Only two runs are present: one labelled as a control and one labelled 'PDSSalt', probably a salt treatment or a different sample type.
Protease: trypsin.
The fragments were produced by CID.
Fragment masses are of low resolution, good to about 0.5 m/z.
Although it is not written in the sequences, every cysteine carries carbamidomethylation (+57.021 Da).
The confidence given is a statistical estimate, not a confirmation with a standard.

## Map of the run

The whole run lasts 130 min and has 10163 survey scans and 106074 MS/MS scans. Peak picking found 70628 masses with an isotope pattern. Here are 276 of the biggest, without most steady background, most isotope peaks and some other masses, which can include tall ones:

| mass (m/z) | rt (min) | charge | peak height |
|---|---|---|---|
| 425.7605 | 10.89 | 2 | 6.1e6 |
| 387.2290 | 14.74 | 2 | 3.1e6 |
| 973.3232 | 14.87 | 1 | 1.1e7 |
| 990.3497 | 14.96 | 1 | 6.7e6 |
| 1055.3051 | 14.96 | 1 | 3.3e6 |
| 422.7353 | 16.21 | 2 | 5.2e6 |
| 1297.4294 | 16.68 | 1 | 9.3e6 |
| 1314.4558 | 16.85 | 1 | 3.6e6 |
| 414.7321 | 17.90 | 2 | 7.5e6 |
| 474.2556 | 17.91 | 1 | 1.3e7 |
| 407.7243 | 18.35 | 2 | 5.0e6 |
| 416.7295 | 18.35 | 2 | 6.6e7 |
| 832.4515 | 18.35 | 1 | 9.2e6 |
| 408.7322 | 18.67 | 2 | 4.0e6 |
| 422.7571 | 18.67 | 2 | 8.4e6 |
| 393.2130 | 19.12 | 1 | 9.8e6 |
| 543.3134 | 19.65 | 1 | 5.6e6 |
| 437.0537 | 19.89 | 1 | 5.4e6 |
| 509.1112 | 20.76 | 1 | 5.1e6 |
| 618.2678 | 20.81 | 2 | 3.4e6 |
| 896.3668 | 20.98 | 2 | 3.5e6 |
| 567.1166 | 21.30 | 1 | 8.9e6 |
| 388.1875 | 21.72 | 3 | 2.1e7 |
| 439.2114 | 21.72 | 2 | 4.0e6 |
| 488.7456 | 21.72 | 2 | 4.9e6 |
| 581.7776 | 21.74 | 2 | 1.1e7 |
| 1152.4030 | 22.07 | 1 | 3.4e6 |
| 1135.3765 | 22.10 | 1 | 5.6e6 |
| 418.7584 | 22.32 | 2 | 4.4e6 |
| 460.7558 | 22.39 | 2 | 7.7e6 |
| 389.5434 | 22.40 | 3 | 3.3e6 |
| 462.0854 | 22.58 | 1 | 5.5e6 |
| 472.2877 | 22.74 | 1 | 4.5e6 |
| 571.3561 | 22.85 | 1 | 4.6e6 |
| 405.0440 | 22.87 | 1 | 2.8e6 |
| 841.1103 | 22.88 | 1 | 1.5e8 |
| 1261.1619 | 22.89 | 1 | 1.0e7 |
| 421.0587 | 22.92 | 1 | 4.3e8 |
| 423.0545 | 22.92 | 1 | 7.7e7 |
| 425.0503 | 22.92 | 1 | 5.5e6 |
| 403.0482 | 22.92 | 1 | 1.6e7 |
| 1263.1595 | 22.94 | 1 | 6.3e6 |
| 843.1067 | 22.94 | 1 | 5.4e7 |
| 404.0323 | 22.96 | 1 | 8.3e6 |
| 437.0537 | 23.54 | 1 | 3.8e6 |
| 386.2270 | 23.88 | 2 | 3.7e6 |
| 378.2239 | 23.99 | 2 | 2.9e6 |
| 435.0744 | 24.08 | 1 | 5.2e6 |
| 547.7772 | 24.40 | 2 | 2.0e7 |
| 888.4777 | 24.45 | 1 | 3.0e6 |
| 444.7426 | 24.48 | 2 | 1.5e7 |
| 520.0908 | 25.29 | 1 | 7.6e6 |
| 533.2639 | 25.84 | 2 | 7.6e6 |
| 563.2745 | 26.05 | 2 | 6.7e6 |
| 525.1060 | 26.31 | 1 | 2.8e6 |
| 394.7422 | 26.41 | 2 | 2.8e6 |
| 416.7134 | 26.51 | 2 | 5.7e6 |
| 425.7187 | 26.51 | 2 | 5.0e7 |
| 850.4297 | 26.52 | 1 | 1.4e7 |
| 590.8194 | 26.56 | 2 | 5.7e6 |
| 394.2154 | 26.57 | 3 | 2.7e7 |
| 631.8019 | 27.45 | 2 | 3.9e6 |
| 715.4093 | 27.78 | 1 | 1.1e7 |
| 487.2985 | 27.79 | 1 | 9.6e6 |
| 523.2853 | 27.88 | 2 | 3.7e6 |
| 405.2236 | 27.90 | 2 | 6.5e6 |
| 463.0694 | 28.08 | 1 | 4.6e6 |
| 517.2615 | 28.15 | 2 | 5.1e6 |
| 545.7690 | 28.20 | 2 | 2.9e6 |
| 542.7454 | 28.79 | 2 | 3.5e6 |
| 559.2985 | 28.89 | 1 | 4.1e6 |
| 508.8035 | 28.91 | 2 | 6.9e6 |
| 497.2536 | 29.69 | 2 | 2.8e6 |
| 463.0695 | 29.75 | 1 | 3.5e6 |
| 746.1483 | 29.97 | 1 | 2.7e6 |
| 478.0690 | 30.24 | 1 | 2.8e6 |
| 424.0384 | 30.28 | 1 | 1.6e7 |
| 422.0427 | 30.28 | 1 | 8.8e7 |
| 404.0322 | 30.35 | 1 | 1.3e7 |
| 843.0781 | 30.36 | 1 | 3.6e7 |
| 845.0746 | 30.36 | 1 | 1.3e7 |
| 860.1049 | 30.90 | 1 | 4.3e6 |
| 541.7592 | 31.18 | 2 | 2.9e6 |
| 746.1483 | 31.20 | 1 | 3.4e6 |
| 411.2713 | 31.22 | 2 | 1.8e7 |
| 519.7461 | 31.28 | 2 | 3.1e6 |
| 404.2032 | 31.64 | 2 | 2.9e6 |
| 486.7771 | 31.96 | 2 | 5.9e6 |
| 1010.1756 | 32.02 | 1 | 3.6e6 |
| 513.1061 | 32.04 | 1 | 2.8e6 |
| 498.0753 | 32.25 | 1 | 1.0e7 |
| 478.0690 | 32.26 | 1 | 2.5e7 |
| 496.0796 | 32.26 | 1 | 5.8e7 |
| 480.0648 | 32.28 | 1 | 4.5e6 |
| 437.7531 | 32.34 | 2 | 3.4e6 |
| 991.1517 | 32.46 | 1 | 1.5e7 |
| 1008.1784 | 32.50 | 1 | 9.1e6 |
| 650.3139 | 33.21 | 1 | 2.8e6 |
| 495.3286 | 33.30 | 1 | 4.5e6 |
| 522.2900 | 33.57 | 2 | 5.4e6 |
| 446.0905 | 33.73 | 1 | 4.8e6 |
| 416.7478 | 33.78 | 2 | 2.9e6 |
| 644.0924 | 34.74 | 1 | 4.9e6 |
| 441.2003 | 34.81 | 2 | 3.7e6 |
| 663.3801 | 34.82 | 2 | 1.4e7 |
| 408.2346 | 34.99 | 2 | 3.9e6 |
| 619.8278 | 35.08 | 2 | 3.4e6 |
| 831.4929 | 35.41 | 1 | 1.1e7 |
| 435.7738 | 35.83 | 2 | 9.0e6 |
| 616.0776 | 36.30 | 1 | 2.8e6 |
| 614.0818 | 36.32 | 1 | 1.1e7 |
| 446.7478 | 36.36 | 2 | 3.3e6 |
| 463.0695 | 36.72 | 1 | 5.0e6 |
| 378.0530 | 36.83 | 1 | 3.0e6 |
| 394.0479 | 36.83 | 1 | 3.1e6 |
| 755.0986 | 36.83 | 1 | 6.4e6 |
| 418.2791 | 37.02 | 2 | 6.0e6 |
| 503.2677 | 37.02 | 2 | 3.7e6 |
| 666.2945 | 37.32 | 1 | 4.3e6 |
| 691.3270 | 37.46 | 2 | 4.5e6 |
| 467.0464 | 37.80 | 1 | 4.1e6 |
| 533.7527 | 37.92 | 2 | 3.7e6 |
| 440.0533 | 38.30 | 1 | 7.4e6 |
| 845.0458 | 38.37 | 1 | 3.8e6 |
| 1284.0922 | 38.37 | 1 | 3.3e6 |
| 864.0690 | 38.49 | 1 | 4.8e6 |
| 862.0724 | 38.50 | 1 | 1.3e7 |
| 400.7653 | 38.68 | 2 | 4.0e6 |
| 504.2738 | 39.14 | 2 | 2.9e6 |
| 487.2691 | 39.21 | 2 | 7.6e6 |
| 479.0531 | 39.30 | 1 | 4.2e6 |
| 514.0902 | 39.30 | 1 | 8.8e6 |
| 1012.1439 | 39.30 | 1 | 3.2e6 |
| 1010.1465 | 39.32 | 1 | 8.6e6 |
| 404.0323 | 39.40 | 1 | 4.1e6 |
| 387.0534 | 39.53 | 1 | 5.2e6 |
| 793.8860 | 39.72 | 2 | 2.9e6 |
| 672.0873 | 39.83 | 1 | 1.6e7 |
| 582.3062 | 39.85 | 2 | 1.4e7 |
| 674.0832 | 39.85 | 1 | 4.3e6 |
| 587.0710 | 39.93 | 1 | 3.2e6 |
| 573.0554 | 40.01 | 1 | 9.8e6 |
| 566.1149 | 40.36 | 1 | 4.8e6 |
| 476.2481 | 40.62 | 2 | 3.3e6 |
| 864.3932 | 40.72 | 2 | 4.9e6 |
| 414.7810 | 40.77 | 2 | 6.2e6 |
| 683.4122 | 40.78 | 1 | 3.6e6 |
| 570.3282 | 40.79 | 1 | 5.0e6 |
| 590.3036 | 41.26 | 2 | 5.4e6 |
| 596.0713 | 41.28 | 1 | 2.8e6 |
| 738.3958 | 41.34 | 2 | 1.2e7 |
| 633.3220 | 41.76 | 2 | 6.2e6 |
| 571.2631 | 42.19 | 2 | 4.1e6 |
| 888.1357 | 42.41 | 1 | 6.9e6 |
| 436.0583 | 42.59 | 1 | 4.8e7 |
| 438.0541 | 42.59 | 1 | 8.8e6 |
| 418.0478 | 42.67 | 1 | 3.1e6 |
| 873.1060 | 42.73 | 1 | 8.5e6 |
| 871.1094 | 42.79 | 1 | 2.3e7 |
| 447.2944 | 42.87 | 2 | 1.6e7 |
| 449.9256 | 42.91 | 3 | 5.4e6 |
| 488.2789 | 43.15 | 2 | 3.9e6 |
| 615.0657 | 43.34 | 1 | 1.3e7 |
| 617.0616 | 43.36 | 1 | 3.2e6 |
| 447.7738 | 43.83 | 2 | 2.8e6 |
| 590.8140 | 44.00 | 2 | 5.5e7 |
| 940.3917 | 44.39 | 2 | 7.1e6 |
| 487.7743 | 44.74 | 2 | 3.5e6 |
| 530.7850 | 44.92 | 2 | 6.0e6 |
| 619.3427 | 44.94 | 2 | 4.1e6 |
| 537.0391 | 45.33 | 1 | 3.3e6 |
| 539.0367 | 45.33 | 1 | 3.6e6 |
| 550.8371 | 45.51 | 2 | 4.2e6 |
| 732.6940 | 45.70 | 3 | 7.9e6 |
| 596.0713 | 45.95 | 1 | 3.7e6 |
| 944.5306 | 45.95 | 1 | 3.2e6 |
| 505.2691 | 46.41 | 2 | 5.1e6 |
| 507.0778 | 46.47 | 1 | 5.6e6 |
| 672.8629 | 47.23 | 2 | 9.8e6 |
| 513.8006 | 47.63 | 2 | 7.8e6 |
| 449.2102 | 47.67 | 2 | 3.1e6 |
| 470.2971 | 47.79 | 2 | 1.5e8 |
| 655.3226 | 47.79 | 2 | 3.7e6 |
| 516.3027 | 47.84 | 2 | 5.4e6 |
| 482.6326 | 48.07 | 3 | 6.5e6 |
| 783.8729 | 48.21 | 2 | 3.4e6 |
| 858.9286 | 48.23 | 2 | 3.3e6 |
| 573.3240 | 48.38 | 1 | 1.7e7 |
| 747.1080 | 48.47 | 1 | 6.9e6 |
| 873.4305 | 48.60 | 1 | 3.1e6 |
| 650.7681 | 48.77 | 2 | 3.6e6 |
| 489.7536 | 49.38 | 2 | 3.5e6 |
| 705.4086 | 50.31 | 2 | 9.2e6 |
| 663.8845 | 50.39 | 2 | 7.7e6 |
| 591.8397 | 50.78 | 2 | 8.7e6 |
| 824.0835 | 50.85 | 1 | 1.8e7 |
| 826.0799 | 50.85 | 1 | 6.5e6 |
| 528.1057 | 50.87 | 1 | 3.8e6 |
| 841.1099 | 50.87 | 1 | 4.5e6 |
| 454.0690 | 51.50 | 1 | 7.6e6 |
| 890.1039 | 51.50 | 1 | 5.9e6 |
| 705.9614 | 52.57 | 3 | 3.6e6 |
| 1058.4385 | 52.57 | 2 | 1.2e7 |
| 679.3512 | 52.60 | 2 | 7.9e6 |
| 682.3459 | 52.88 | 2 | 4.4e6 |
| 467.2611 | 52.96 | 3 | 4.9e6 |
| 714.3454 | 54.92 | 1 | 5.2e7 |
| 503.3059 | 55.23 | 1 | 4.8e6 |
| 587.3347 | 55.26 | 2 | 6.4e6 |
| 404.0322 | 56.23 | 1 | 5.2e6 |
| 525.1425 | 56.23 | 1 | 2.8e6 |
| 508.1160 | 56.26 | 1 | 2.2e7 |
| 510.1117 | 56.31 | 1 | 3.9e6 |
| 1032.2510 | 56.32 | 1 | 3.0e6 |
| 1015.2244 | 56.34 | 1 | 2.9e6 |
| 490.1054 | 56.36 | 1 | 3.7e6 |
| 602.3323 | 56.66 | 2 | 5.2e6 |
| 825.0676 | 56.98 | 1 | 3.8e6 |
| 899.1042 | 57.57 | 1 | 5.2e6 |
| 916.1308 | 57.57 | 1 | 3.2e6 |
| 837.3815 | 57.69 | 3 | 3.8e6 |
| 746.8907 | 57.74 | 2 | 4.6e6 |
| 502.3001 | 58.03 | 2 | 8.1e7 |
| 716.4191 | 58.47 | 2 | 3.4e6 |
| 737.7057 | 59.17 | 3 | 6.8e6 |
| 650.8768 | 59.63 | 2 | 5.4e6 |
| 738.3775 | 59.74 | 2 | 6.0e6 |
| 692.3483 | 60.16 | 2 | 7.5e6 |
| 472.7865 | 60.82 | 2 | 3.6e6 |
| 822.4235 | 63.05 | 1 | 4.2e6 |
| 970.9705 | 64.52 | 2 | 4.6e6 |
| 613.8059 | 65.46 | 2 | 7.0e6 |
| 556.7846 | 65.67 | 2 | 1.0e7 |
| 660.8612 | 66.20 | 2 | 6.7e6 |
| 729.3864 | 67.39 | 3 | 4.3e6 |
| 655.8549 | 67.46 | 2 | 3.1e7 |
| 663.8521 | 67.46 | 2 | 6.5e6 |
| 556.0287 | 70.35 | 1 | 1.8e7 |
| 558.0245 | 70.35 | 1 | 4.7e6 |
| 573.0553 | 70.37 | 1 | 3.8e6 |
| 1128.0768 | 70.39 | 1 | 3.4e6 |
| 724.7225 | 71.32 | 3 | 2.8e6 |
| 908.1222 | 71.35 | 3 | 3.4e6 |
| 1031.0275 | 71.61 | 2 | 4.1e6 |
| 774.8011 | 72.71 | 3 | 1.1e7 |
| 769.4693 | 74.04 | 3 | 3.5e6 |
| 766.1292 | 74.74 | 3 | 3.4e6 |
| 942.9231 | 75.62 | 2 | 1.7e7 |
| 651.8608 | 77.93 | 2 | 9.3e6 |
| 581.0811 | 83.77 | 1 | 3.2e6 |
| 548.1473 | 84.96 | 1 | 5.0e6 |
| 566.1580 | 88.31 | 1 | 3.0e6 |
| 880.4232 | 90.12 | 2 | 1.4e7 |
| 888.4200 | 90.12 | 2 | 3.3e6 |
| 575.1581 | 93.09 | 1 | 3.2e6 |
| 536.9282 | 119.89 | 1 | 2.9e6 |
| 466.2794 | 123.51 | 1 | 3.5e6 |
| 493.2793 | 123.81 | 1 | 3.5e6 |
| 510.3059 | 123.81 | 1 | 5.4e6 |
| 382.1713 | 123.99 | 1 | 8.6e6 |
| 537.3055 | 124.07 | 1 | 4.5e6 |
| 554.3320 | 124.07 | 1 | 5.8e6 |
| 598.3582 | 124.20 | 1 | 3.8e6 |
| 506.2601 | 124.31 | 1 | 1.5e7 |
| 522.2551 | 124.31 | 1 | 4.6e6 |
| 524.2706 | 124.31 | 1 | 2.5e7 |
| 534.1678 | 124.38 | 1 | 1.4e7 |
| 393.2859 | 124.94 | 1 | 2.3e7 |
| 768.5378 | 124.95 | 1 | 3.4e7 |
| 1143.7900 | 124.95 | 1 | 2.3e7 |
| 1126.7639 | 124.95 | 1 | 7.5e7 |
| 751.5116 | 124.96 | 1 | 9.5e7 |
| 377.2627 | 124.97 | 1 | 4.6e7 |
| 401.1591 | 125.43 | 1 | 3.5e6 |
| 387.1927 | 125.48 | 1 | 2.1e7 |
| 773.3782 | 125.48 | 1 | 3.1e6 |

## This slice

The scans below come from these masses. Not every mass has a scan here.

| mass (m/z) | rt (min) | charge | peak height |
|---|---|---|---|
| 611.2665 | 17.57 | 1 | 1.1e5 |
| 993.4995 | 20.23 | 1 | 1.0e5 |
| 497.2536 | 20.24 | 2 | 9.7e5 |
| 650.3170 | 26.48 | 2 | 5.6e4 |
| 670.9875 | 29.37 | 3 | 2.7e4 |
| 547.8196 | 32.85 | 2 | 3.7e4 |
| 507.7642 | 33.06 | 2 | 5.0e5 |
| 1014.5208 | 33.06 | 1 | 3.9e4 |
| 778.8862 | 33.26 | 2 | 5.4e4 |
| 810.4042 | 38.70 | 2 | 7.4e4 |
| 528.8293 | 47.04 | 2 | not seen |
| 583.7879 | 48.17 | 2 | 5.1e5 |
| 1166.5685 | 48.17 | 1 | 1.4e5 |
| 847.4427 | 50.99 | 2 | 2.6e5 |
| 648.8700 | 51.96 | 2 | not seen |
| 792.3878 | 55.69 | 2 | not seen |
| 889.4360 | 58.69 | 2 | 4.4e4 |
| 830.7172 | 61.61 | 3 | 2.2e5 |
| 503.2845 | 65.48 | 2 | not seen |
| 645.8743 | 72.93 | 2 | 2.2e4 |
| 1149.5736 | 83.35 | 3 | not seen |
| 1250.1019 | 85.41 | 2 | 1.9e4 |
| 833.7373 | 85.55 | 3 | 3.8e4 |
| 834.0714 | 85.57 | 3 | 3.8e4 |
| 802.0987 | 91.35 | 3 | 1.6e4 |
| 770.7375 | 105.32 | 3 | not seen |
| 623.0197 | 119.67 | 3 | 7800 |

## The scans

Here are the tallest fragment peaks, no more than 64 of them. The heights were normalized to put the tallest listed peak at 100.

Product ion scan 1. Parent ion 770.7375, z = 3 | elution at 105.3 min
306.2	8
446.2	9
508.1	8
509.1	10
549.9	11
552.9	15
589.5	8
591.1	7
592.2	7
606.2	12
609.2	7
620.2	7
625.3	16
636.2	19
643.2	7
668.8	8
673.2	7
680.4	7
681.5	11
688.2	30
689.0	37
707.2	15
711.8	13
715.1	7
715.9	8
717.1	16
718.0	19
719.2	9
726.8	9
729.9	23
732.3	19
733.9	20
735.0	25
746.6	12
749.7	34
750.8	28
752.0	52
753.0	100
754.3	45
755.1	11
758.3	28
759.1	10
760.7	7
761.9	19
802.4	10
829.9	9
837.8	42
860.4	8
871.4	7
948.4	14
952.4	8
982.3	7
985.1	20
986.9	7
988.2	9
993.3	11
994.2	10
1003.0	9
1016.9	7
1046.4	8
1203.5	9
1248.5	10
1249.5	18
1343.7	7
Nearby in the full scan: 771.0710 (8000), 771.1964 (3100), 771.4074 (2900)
Interpretation: ASYGVENPIFAVIQLAQTTMR selected as M+1, moderate, 75% / something else, very low, 25%
Peak labels: 837.8 b_16++ | 636.2 y_5 | 625.3 b_12++ | 707.2 y_6 | 948.4 y_8 | 746.6 y_13++ | 681.5 b_13++ | 1248.5 b_12 | 802.4 y_7-H2O or b_15++ | 1003.0 b_19++ | 508.1 y_4 | 306.2 y_2 | 1343.7 b_13-H2O

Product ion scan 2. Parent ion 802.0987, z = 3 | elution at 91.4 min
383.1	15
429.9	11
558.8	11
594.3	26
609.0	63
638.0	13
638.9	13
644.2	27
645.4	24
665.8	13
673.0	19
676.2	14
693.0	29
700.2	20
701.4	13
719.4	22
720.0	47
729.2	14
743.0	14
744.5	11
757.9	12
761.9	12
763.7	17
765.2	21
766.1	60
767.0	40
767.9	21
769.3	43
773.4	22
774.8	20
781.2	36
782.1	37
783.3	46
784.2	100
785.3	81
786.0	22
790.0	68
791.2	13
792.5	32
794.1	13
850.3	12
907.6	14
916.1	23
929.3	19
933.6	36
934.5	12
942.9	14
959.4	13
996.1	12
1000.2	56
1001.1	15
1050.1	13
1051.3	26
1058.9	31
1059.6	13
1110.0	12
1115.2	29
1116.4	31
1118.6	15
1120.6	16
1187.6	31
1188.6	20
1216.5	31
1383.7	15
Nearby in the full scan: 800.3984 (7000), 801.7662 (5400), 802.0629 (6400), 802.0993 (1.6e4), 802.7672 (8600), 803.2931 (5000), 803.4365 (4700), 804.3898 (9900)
Interpretation: TSLISAMLGEIAPVSGSDTSVVIR selected as M+1, low, 45% / TSLISAMLGEIAPVSGSDTSVVLR selected as M+1, low, 45%
Peak labels (top candidate): 609.0 y_12++ | 1000.2 b_21-H2O++ | 933.6 y_9 | 1116.4 b_11 | 1216.5 y_12 | 1187.6 b_12 | 1058.9 b_22++ | 1115.2 b_23++ | 644.2 y_13++ | 594.3 b_12++ | 916.1 y_18++ or b_19++ | 765.2 y_15++ | 1188.6 b_12 M+1 | 1383.7 b_14 | 794.1 y_16++ | 959.4 b_20++ | 850.3 y_17++ | 934.5 y_9 M+1

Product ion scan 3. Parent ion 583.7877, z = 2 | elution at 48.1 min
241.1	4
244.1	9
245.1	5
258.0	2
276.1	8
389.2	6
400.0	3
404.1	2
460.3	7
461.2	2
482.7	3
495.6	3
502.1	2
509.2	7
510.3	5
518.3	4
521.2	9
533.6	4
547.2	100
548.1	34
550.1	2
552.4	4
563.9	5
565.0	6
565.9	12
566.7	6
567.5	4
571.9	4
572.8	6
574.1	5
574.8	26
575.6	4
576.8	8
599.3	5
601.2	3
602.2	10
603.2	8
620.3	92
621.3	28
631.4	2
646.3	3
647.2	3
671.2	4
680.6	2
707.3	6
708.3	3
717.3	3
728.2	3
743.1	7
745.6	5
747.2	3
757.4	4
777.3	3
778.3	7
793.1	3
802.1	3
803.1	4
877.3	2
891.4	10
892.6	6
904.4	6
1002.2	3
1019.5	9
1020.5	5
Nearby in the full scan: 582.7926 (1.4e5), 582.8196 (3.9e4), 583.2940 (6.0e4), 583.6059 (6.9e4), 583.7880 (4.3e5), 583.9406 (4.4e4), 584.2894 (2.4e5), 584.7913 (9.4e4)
Interpretation: FQSSAVSALQE, very high, 99%
Peak labels: 547.2 y_5 | 620.3 b_6 | 548.1 y_5 M+1 | 621.3 b_6 M+1 | 574.8 prec-H2O++ | 891.4 y_9 or b_9 | 602.2 b_6-H2O | 521.2 b_5 | 1019.5 y_10 or b_10 | 276.1 y_2 or b_2 | 778.3 b_8 | 460.3 y_4 | 707.3 b_7 | 389.2 y_3 | 646.3 y_6 | 708.3 b_7 M+1 | 717.3 y_7 | 461.2 y_4 M+1

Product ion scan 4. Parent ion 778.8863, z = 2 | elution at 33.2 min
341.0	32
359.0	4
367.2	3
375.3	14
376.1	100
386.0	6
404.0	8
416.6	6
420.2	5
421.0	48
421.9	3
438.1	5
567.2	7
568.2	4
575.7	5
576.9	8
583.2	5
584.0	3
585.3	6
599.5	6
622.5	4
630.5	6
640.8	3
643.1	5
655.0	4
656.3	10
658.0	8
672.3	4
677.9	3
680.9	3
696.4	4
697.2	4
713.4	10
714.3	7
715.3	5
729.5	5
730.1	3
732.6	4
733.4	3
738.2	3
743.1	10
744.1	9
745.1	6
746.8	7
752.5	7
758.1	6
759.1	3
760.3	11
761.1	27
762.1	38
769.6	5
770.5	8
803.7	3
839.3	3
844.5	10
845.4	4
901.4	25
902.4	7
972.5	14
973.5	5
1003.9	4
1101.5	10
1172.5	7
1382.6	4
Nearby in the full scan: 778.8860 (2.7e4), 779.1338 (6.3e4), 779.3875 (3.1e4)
Interpretation: ELAAAEAGGDQQQLR, very high, 99%
Peak labels: 901.4 y_8 | 972.5 y_9 | 656.3 b_7 | 713.4 b_8 | 844.5 y_7 | 1101.5 y_10 | 658.0 y_13++ | 1172.5 y_11 | 752.5 b_9-H2O | 567.2 b_6-H2O | 902.4 y_8 M+1 | 585.3 b_6 | 973.5 y_9 M+1 | 672.3 y_5 | 1382.6 b_14 | 622.5 y_12++ | 845.4 y_7 M+1 | 367.2 b_4-H2O

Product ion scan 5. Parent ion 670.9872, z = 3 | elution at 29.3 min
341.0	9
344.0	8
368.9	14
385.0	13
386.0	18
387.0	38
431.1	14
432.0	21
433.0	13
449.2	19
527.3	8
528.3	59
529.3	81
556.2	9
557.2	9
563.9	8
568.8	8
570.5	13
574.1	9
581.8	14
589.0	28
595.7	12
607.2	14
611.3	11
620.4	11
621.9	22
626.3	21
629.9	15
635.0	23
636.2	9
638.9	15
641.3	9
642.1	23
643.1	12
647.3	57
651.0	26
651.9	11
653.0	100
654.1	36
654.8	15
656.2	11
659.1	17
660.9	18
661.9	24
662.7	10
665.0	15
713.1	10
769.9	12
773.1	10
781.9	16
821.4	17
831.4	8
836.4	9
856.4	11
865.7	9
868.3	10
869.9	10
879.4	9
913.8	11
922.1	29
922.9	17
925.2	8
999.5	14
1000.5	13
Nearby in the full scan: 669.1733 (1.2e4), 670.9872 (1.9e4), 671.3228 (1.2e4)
Interpretation: APNGDNTVANVHSGIDSTNK, high, 90%
Peak labels: 529.3 y_10++ | 647.3 y_19+++ | 922.1 y_18++ | 621.9 y_12++ | 449.2 y_4 | 821.4 y_8 | 781.9 b_16++ | 595.7 b_12++ | 836.4 y_16++ | 527.3 b_11++

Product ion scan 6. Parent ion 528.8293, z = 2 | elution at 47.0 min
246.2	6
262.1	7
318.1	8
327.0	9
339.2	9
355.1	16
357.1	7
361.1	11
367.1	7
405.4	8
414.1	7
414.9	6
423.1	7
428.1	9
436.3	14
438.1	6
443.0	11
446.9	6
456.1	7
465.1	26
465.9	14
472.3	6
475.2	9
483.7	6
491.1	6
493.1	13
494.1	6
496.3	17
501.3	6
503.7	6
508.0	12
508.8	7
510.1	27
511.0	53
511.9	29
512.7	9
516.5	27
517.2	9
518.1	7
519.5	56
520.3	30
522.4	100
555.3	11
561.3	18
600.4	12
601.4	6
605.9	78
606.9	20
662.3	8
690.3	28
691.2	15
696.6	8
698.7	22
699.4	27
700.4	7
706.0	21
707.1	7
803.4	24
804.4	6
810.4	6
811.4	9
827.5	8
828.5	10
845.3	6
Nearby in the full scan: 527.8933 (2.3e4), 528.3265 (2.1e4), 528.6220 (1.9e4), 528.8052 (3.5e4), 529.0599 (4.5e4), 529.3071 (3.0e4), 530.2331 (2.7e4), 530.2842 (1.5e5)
Interpretation: NNKLLLVSR, low, 45% / LDQVQLIVK selected as M+1, very low, 15% / something else, low, 40%
Peak labels (top candidate): 519.5 prec-H2O++ | 361.1 y_3 | 828.5 y_7 | 339.2 b_3-H2O | 696.6 b_6 | 262.1 y_2 | 357.1 b_3

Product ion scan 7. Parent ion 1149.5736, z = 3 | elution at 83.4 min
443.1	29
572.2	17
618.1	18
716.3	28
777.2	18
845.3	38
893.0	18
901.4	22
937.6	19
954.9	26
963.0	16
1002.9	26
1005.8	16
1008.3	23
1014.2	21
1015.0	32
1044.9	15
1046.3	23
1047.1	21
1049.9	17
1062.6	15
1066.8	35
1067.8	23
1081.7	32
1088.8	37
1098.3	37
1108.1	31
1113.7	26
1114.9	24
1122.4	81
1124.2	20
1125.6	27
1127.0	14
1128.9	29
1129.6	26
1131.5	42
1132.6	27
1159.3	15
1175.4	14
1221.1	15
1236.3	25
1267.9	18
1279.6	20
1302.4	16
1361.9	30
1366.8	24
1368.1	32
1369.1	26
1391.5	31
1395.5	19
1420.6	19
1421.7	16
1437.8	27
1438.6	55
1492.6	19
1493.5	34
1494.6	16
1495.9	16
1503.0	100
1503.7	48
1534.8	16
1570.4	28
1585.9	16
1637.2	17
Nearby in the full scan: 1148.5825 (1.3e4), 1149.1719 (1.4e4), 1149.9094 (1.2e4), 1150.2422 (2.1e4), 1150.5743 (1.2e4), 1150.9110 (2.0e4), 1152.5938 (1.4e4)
Interpretation: GQSPLAIFPSHVADPEIITIADSEIEGSEPGNR, high, 90%
Peak labels: 1503.0 b_29++ | 1438.6 b_28++ | 845.3 y_8 | 443.1 y_4 | 716.3 y_7 | 1236.3 b_24-H2O++ | 901.4 y_17++ | 1014.2 y_19++ | 1420.6 b_14 | 618.1 b_12++ | 572.2 y_5 | 1637.2 b_32++ | 1421.7 b_14 M+1 | 1062.6 y_20-H2O++

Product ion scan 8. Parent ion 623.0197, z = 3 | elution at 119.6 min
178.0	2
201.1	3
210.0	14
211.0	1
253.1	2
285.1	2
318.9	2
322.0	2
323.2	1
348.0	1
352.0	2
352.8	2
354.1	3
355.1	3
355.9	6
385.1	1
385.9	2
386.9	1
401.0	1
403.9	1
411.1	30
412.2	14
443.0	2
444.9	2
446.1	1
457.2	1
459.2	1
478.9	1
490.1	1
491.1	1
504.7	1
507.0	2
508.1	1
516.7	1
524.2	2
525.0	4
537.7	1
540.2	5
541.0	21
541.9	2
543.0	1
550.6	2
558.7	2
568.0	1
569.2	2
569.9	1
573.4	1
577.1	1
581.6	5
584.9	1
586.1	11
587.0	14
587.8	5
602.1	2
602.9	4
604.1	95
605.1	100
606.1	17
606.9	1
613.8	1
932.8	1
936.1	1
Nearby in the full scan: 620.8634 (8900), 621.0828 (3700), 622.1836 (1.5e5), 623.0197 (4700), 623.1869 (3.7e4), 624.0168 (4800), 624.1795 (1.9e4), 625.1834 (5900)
Interpretation: unknown

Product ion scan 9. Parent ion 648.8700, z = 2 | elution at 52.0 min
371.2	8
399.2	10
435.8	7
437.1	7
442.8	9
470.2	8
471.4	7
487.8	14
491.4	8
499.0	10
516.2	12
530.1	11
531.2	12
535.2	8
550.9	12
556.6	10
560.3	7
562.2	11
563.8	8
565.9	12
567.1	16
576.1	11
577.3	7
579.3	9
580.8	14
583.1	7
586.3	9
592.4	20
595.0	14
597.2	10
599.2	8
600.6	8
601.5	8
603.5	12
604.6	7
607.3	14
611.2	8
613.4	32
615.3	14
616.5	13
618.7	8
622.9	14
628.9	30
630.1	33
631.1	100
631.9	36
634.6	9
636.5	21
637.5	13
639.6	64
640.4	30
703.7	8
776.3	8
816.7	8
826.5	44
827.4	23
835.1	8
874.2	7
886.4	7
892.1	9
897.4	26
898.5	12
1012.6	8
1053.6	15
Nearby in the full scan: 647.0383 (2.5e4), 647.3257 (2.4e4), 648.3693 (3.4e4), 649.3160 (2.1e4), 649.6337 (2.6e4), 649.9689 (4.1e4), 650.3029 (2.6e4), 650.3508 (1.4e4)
Interpretation: LEGVAPVVNLER selected as M+1, very high, 99%
Peak labels: 639.6 prec-H2O++ | 826.5 y_7 | 630.1 y_5 | 613.4 y_5-NH3 | 897.4 y_8 | 827.4 y_7 M+1 | 567.1 b_6 | 1053.6 y_10 | 898.5 y_8 M+1 | 531.2 y_4 | 399.2 b_4 | 499.0 y_9++ | 371.2 a_4 | 470.2 b_5

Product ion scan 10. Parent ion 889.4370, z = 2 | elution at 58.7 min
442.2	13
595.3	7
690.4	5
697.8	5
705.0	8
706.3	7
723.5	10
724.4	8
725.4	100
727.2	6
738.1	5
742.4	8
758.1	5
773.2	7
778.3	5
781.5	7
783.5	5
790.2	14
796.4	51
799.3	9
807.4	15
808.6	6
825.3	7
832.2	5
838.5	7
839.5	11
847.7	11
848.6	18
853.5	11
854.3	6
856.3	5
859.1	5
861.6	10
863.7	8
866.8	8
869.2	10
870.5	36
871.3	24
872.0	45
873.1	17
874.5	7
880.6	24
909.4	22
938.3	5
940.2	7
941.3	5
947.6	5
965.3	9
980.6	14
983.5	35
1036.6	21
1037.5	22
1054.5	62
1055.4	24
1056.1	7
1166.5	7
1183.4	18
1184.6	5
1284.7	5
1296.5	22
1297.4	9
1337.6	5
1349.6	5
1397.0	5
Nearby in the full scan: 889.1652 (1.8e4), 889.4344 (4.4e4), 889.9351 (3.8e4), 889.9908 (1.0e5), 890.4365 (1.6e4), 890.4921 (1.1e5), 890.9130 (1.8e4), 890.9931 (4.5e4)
Interpretation: VVLAVLQDDSDETSMR, very high, 99%
Peak labels: 880.6 prec-H2O++ | 1296.5 y_11 | 1183.4 y_10 | 807.4 y_7-H2O | 723.5 b_7 | 1297.4 y_11 M+1 | 595.3 b_6 | 838.5 b_8 | 706.3 b_7-NH3 | 825.3 y_7 | 1166.5 y_10-NH3 | 940.2 y_8 | 808.6 y_7-H2O M+1 | 1184.6 y_10 M+1 | 941.3 y_8 M+1 | 1284.7 b_12

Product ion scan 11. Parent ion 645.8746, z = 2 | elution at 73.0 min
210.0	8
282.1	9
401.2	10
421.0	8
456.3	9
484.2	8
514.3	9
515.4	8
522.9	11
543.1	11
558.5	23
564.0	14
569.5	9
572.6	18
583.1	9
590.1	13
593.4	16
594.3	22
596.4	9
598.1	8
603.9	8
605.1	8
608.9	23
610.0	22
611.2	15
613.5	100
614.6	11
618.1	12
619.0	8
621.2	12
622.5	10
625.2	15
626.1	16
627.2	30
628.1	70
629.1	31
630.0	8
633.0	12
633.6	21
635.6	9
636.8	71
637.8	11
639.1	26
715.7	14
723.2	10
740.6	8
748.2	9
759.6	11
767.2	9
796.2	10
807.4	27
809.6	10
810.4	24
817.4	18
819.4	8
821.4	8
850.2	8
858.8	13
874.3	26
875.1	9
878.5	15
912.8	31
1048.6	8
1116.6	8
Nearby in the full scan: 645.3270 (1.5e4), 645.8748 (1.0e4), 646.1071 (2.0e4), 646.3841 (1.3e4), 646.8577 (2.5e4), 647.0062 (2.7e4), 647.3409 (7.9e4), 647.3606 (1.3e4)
Interpretation: LSVLAGDFLLSR, high, 90%
Peak labels: 636.8 prec-H2O++ | 807.4 y_7 | 878.5 y_8 | 282.1 b_3-H2O | 456.3 a_5 | 1116.6 b_11 | 484.2 b_5

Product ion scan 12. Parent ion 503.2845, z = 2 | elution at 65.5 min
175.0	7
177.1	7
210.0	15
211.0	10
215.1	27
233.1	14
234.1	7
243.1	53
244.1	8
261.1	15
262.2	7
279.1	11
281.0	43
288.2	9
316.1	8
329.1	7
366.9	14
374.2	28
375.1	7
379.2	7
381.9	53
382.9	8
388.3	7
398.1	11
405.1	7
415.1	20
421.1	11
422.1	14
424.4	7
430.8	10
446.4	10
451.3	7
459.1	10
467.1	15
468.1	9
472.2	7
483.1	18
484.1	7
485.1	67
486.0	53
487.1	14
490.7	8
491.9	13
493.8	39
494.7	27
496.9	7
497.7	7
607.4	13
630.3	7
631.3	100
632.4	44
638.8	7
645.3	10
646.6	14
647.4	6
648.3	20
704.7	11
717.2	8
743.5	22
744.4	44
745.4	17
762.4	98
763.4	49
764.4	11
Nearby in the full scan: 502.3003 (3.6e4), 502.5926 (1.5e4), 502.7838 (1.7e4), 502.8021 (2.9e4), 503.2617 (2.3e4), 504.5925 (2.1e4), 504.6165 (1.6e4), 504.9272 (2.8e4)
Interpretation: LEMPFVLR selected as M+1, high, 95%
Peak labels: 631.3 y_5 | 762.4 y_6 | 243.1 b_2 | 381.9 y_6++ | 763.4 y_6 M+1 | 632.4 y_5 M+1 | 493.8 prec-H2O++ | 374.2 b_3 | 215.1 a_2 | 446.4 y_7++ | 288.2 y_2 | 717.2 b_6 | 316.1 y_5++ | 175.0 y_1 | 375.1 b_3 M+1

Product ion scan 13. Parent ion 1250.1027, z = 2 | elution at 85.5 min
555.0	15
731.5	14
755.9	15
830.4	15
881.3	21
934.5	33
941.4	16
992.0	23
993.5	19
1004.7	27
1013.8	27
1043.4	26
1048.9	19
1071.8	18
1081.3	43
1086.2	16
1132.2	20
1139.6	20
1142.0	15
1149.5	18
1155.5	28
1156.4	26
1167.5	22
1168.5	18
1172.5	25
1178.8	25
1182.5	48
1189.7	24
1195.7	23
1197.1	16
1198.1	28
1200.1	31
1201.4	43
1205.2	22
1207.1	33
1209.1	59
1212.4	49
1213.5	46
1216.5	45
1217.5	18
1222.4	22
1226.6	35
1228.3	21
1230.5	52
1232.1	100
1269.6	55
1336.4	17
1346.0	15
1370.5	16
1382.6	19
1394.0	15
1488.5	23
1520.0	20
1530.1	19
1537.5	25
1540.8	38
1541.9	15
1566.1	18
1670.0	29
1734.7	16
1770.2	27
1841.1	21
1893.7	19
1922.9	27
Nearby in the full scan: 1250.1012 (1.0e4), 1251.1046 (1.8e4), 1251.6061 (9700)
Interpretation: ETTAAVSGLESAISTFELDEATEK, high, 90%
Peak labels: 1269.6 y_11 | 1230.5 b_13 | 1182.5 y_10 | 1081.3 y_9 | 1540.8 y_14 | 934.5 y_8 | 1670.0 y_15 | 1922.9 b_19 | 1013.8 y_19++ | 1382.6 y_12 | 941.4 b_10-H2O | 1541.9 y_14 M+1 | 830.4 b_9

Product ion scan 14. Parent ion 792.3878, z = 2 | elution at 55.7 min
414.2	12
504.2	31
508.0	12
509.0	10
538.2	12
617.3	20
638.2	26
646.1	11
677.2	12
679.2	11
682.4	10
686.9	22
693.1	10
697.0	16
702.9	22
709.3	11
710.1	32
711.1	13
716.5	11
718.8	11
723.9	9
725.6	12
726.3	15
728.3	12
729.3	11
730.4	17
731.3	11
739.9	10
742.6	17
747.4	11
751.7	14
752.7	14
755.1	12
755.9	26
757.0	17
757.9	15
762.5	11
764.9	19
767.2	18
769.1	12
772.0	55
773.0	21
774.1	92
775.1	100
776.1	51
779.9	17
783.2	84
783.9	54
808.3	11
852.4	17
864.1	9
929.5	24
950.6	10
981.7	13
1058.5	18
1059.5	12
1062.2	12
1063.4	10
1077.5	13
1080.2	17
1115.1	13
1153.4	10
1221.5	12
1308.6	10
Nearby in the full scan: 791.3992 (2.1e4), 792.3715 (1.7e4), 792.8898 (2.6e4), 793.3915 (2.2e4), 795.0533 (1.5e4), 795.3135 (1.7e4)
Interpretation: QYAYEAQLLEAER, very high, 99%
Peak labels: 783.2 prec-H2O++ | 504.2 y_4 | 638.2 b_5-NH3 | 929.5 y_8 | 617.3 y_5 | 1058.5 y_9 | 730.4 y_6 | 726.3 b_6 | 1221.5 y_10 | 728.3 y_12++ | 1059.5 y_9 M+1 | 709.3 b_6-NH3

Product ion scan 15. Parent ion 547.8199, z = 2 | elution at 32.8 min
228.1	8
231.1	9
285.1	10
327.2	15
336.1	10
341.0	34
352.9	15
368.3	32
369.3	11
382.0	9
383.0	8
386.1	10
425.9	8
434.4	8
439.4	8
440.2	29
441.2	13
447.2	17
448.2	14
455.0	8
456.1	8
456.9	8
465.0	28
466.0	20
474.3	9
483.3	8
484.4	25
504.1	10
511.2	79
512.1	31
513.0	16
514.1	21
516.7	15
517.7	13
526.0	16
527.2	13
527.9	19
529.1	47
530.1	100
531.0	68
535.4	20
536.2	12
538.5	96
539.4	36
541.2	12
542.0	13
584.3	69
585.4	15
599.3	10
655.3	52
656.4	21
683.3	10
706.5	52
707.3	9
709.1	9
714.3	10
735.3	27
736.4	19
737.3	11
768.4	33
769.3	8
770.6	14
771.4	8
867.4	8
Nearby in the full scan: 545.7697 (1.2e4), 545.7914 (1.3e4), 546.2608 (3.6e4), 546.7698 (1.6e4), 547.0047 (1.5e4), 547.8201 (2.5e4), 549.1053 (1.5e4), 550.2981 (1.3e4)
Interpretation: GAVVLAPTNPR, very high, 98%
Peak labels: 538.5 prec-H2O++ | 511.2 b_6 | 584.3 y_5 | 655.3 y_6 | 768.4 y_7 | 512.1 b_6 M+1 | 440.2 b_5 | 656.4 y_6 M+1 | 327.2 b_4 | 585.4 y_5 M+1 | 386.1 y_3 | 228.1 b_3 | 867.4 y_8 | 769.3 y_7 M+1 | 434.4 y_8++

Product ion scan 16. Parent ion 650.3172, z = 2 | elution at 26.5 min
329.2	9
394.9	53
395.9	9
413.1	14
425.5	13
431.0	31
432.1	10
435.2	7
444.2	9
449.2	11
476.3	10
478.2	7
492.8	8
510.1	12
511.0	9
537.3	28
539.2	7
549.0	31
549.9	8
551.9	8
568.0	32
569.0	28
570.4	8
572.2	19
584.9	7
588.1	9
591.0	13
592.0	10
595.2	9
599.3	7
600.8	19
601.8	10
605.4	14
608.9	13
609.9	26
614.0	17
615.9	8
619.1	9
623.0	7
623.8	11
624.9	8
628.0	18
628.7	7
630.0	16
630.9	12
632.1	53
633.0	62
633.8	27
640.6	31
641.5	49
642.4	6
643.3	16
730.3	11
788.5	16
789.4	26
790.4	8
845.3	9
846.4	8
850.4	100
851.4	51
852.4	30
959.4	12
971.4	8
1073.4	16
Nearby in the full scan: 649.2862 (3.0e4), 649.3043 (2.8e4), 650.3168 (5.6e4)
Interpretation: LLNNDSAGADGPR, very high, 99%
Peak labels: 641.5 prec-H2O++ | 537.3 y_11++ | 572.2 y_6 | 1073.4 y_11 | 643.3 y_7 | 959.4 y_10 | 730.3 y_8 | 444.2 y_4 | 845.3 y_9 | 329.2 y_3 | 971.4 b_10 | 570.4 b_5 | 584.9 y_12-H2O++

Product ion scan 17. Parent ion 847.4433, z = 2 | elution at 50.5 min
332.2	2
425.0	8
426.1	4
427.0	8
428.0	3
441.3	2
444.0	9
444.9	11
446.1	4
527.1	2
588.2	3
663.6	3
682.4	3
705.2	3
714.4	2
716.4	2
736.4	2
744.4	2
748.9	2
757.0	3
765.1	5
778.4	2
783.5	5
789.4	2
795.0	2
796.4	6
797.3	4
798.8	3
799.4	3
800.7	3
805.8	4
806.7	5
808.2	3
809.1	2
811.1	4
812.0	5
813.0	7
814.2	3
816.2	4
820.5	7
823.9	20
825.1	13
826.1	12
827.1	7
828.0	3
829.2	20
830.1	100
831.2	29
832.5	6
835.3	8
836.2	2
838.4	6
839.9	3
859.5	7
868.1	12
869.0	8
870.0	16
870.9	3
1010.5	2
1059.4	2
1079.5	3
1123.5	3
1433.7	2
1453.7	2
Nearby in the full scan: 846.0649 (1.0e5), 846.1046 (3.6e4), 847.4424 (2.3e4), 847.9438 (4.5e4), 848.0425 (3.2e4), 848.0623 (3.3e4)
Interpretation: IKDEEGYPAFALVNK, low, 55% / something else, low, 45%
Peak labels: 835.3 b_7 | 859.5 y_8 | 838.4 prec-H2O++ | 1079.5 y_10 | 836.2 b_7 M+1 | 1433.7 b_13

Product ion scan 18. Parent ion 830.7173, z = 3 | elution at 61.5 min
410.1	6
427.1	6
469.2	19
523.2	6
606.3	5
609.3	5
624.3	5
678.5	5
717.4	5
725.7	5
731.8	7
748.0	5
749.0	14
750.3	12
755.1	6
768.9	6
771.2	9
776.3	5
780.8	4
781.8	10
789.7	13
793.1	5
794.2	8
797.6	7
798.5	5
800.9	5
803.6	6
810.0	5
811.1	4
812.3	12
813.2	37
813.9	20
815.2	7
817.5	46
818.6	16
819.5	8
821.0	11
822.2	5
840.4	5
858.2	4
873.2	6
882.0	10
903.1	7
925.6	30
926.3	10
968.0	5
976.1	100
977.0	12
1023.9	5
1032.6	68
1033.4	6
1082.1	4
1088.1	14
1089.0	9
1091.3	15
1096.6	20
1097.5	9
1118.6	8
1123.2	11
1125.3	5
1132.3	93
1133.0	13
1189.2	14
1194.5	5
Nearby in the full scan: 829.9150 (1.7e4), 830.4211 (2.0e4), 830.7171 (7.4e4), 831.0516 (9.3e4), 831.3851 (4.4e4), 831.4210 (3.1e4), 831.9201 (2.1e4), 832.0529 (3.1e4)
Interpretation: INAQLTSEPHYSQGMFNFDYK, very high, 99%
Peak labels: 976.1 y_16++ | 1132.3 y_19++ | 1032.6 y_17++ | 817.5 y_13++ | 925.6 y_15++ | 1096.6 y_18++ | 1091.3 b_19++ or b_10 | 1189.2 y_20++ | 1123.2 y_19-H2O++ | 882.0 y_14++ | 903.1 b_16++ | 768.9 y_12++ | 427.1 b_4 | 840.4 b_8-NH3 | 624.3 b_6-NH3

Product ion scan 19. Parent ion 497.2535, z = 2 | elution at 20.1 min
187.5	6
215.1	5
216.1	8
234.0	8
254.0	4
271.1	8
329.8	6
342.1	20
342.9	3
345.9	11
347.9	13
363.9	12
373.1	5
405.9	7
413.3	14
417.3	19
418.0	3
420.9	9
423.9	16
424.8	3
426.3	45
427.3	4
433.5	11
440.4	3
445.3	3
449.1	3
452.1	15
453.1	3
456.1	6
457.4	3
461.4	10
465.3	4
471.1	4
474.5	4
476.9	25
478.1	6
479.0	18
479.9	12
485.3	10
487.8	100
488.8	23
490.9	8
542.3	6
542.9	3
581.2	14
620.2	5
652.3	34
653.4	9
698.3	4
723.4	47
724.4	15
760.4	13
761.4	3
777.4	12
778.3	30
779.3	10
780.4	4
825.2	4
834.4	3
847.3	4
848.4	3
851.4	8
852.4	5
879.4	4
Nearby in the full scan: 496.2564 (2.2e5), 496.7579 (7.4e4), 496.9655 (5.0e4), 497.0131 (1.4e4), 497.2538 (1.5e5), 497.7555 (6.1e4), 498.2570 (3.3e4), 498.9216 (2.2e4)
Interpretation: AAQAAEFASK, very high, 99%
Peak labels: 487.8 prec-H2O++ | 723.4 y_7 | 426.3 y_8++ | 652.3 y_6 | 342.1 b_4 | 452.1 y_4 | 724.4 y_7 M+1 | 413.3 b_5 | 581.2 y_5 | 760.4 b_8 | 653.4 y_6 M+1 | 216.1 y_2-H2O | 851.4 y_8 | 271.1 b_3 | 542.3 b_6 | 852.4 y_8 M+1 | 847.3 b_9 | 254.0 b_3-NH3 | 834.4 y_8-NH3 | 848.4 b_9 M+1 | 453.1 y_4 M+1 | 761.4 b_8 M+1

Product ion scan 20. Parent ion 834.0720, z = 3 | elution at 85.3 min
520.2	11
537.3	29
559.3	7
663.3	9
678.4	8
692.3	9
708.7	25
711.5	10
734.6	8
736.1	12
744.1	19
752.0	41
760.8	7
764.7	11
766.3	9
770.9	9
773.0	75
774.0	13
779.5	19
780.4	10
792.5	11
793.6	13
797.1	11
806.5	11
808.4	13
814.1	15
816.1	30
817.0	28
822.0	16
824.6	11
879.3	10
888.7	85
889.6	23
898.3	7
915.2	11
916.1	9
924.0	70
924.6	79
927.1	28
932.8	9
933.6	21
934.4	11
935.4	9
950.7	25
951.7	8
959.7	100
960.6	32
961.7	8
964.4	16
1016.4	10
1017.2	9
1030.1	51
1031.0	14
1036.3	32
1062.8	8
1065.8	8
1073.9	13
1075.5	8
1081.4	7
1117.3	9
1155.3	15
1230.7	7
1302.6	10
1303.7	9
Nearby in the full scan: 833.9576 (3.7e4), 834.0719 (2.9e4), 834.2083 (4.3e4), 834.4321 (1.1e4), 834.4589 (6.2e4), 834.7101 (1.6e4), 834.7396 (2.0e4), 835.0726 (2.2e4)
Interpretation: ETTAAVSGLESAISTFELDEATEK selected as M+1, low, 45% / something else, low, 55%
Peak labels: 964.4 y_18++ | 692.3 y_6 | 1117.3 b_12 | 770.9 y_14++ | 1230.7 b_13 | 1081.4 y_9

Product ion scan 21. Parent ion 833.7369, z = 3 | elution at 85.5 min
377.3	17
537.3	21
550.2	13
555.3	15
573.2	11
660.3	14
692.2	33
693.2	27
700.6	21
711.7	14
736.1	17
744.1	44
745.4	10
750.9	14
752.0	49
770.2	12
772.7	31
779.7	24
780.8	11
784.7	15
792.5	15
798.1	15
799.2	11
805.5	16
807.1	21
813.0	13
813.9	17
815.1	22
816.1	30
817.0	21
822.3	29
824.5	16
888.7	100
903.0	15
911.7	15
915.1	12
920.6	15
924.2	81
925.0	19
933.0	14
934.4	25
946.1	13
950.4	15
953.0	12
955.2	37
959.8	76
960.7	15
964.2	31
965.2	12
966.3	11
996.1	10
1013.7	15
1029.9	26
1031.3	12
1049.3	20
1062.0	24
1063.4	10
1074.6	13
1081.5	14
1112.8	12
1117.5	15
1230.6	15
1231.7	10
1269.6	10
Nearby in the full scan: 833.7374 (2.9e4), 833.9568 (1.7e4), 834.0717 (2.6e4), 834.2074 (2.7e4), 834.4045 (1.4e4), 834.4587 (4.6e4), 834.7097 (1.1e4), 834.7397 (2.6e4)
The same neutral mass as scan 13, at another charge and at about the same time. Recurring here: scan 13's b_13, y_8, y_9, y_11 and y_19++.
Interpretation: ETTAAVSGLESAISTFELDEATEK, very high, 99%
Peak labels: 692.2 y_6 or y_12++ | 964.2 y_18++ | 934.4 y_8 | 1062.0 b_21++ | 1049.3 y_20++ | 377.3 y_3 | 805.5 y_7 | 555.3 b_6-H2O | 1117.5 b_12 | 920.6 y_17++ | 1230.6 b_13 | 1013.7 y_19++ | 1081.5 y_9 | 660.3 b_7 | 1112.8 b_22++ | 573.2 b_6 | 1269.6 y_11 | 1231.7 b_13 M+1

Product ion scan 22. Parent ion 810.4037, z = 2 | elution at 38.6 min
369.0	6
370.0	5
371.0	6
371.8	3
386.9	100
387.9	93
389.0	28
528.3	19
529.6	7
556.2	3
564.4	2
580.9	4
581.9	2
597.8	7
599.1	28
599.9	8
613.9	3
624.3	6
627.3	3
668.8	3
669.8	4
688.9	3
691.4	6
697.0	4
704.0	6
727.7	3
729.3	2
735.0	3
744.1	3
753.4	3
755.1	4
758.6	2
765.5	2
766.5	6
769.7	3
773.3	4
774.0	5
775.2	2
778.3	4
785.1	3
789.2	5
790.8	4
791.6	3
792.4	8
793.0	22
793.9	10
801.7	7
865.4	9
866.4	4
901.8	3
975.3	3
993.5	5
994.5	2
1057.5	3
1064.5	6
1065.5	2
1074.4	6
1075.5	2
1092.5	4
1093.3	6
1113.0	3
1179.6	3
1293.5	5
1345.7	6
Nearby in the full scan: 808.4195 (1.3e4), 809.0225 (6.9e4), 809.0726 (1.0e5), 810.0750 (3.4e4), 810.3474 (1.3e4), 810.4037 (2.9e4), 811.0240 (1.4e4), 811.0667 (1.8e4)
Interpretation: LNVNDAQSSYPGVQK, very high, 99%
Peak labels: 528.3 y_5 | 865.4 y_8 | 691.4 y_6 | 1074.4 b_10-H2O | 1345.7 b_13 | 993.5 y_9 | 1092.5 b_10 | 866.4 y_8 M+1 | 627.3 b_6 | 1179.6 y_11 | 994.5 y_9 M+1

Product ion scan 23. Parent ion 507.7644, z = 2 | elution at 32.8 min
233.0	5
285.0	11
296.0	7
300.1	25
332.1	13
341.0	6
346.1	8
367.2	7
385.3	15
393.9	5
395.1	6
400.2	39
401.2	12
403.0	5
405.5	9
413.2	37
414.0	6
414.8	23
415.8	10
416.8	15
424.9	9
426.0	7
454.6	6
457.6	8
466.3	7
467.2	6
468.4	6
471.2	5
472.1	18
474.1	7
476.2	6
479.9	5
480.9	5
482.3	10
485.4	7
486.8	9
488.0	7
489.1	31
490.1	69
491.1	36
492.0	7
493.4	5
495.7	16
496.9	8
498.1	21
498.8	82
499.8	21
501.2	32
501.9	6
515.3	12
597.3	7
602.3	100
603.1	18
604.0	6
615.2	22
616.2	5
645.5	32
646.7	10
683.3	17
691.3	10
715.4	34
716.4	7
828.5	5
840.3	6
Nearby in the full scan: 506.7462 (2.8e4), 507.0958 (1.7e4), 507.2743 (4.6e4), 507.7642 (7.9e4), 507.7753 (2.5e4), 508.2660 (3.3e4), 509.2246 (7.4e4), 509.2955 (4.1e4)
Interpretation: ADLLSDPQR, very high, 99%
Peak labels: 602.3 y_5 | 498.8 prec-H2O++ | 400.2 y_3 | 413.2 b_4 | 715.4 y_6 | 300.1 b_3 | 414.8 y_7++ | 615.2 b_6 | 603.1 y_5 M+1 | 385.3 a_4 | 515.3 y_4 | 401.2 y_3 M+1 | 482.3 b_5-H2O | 597.3 b_6-H2O | 716.4 y_6 M+1 | 414.0 b_4 M+1 | 616.2 b_6 M+1 | 828.5 y_7

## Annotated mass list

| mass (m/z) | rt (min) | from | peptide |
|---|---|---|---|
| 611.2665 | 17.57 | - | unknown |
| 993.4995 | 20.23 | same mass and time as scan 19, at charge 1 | AAQAAEFASK |
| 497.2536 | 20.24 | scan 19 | AAQAAEFASK |
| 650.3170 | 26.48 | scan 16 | LLNNDSAGADGPR |
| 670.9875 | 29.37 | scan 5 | APNGDNTVANVHSGIDSTNK |
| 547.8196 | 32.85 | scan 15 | GAVVLAPTNPR |
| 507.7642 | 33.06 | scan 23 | ADLLSDPQR |
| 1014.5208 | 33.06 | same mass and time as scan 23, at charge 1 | ADLLSDPQR |
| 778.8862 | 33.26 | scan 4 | ELAAAEAGGDQQQLR |
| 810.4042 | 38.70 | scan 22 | LNVNDAQSSYPGVQK |
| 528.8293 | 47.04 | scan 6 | NNKLLLVSR (only a guess) |
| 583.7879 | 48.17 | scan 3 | FQSSAVSALQE |
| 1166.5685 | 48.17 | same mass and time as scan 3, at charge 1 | FQSSAVSALQE |
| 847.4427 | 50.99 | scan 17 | IKDEEGYPAFALVNK (uncertain) |
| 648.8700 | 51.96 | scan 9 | LEGVAPVVNLER selected as M+1 |
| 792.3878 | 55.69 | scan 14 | QYAYEAQLLEAER |
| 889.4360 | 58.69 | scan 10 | VVLAVLQDDSDETSMR |
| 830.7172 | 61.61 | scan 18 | INAQLTSEPHYSQGMFNFDYK |
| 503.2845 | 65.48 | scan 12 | LEMPFVLR selected as M+1 |
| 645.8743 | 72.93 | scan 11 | LSVLAGDFLLSR |
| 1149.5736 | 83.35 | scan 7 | GQSPLAIFPSHVADPEIITIADSEIEGSEPGNR |
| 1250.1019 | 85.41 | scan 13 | ETTAAVSGLESAISTFELDEATEK |
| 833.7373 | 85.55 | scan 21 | ETTAAVSGLESAISTFELDEATEK |
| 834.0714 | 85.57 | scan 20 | ETTAAVSGLESAISTFELDEATEK selected as M+1 (only a guess) |
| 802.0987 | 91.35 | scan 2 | TSLISAMLGEIAPVSGSDTSVVIR selected as M+1 (I or L uncertain) |
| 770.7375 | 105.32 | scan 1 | ASYGVENPIFAVIQLAQTTMR selected as M+1 (uncertain) |
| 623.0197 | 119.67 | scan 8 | unknown |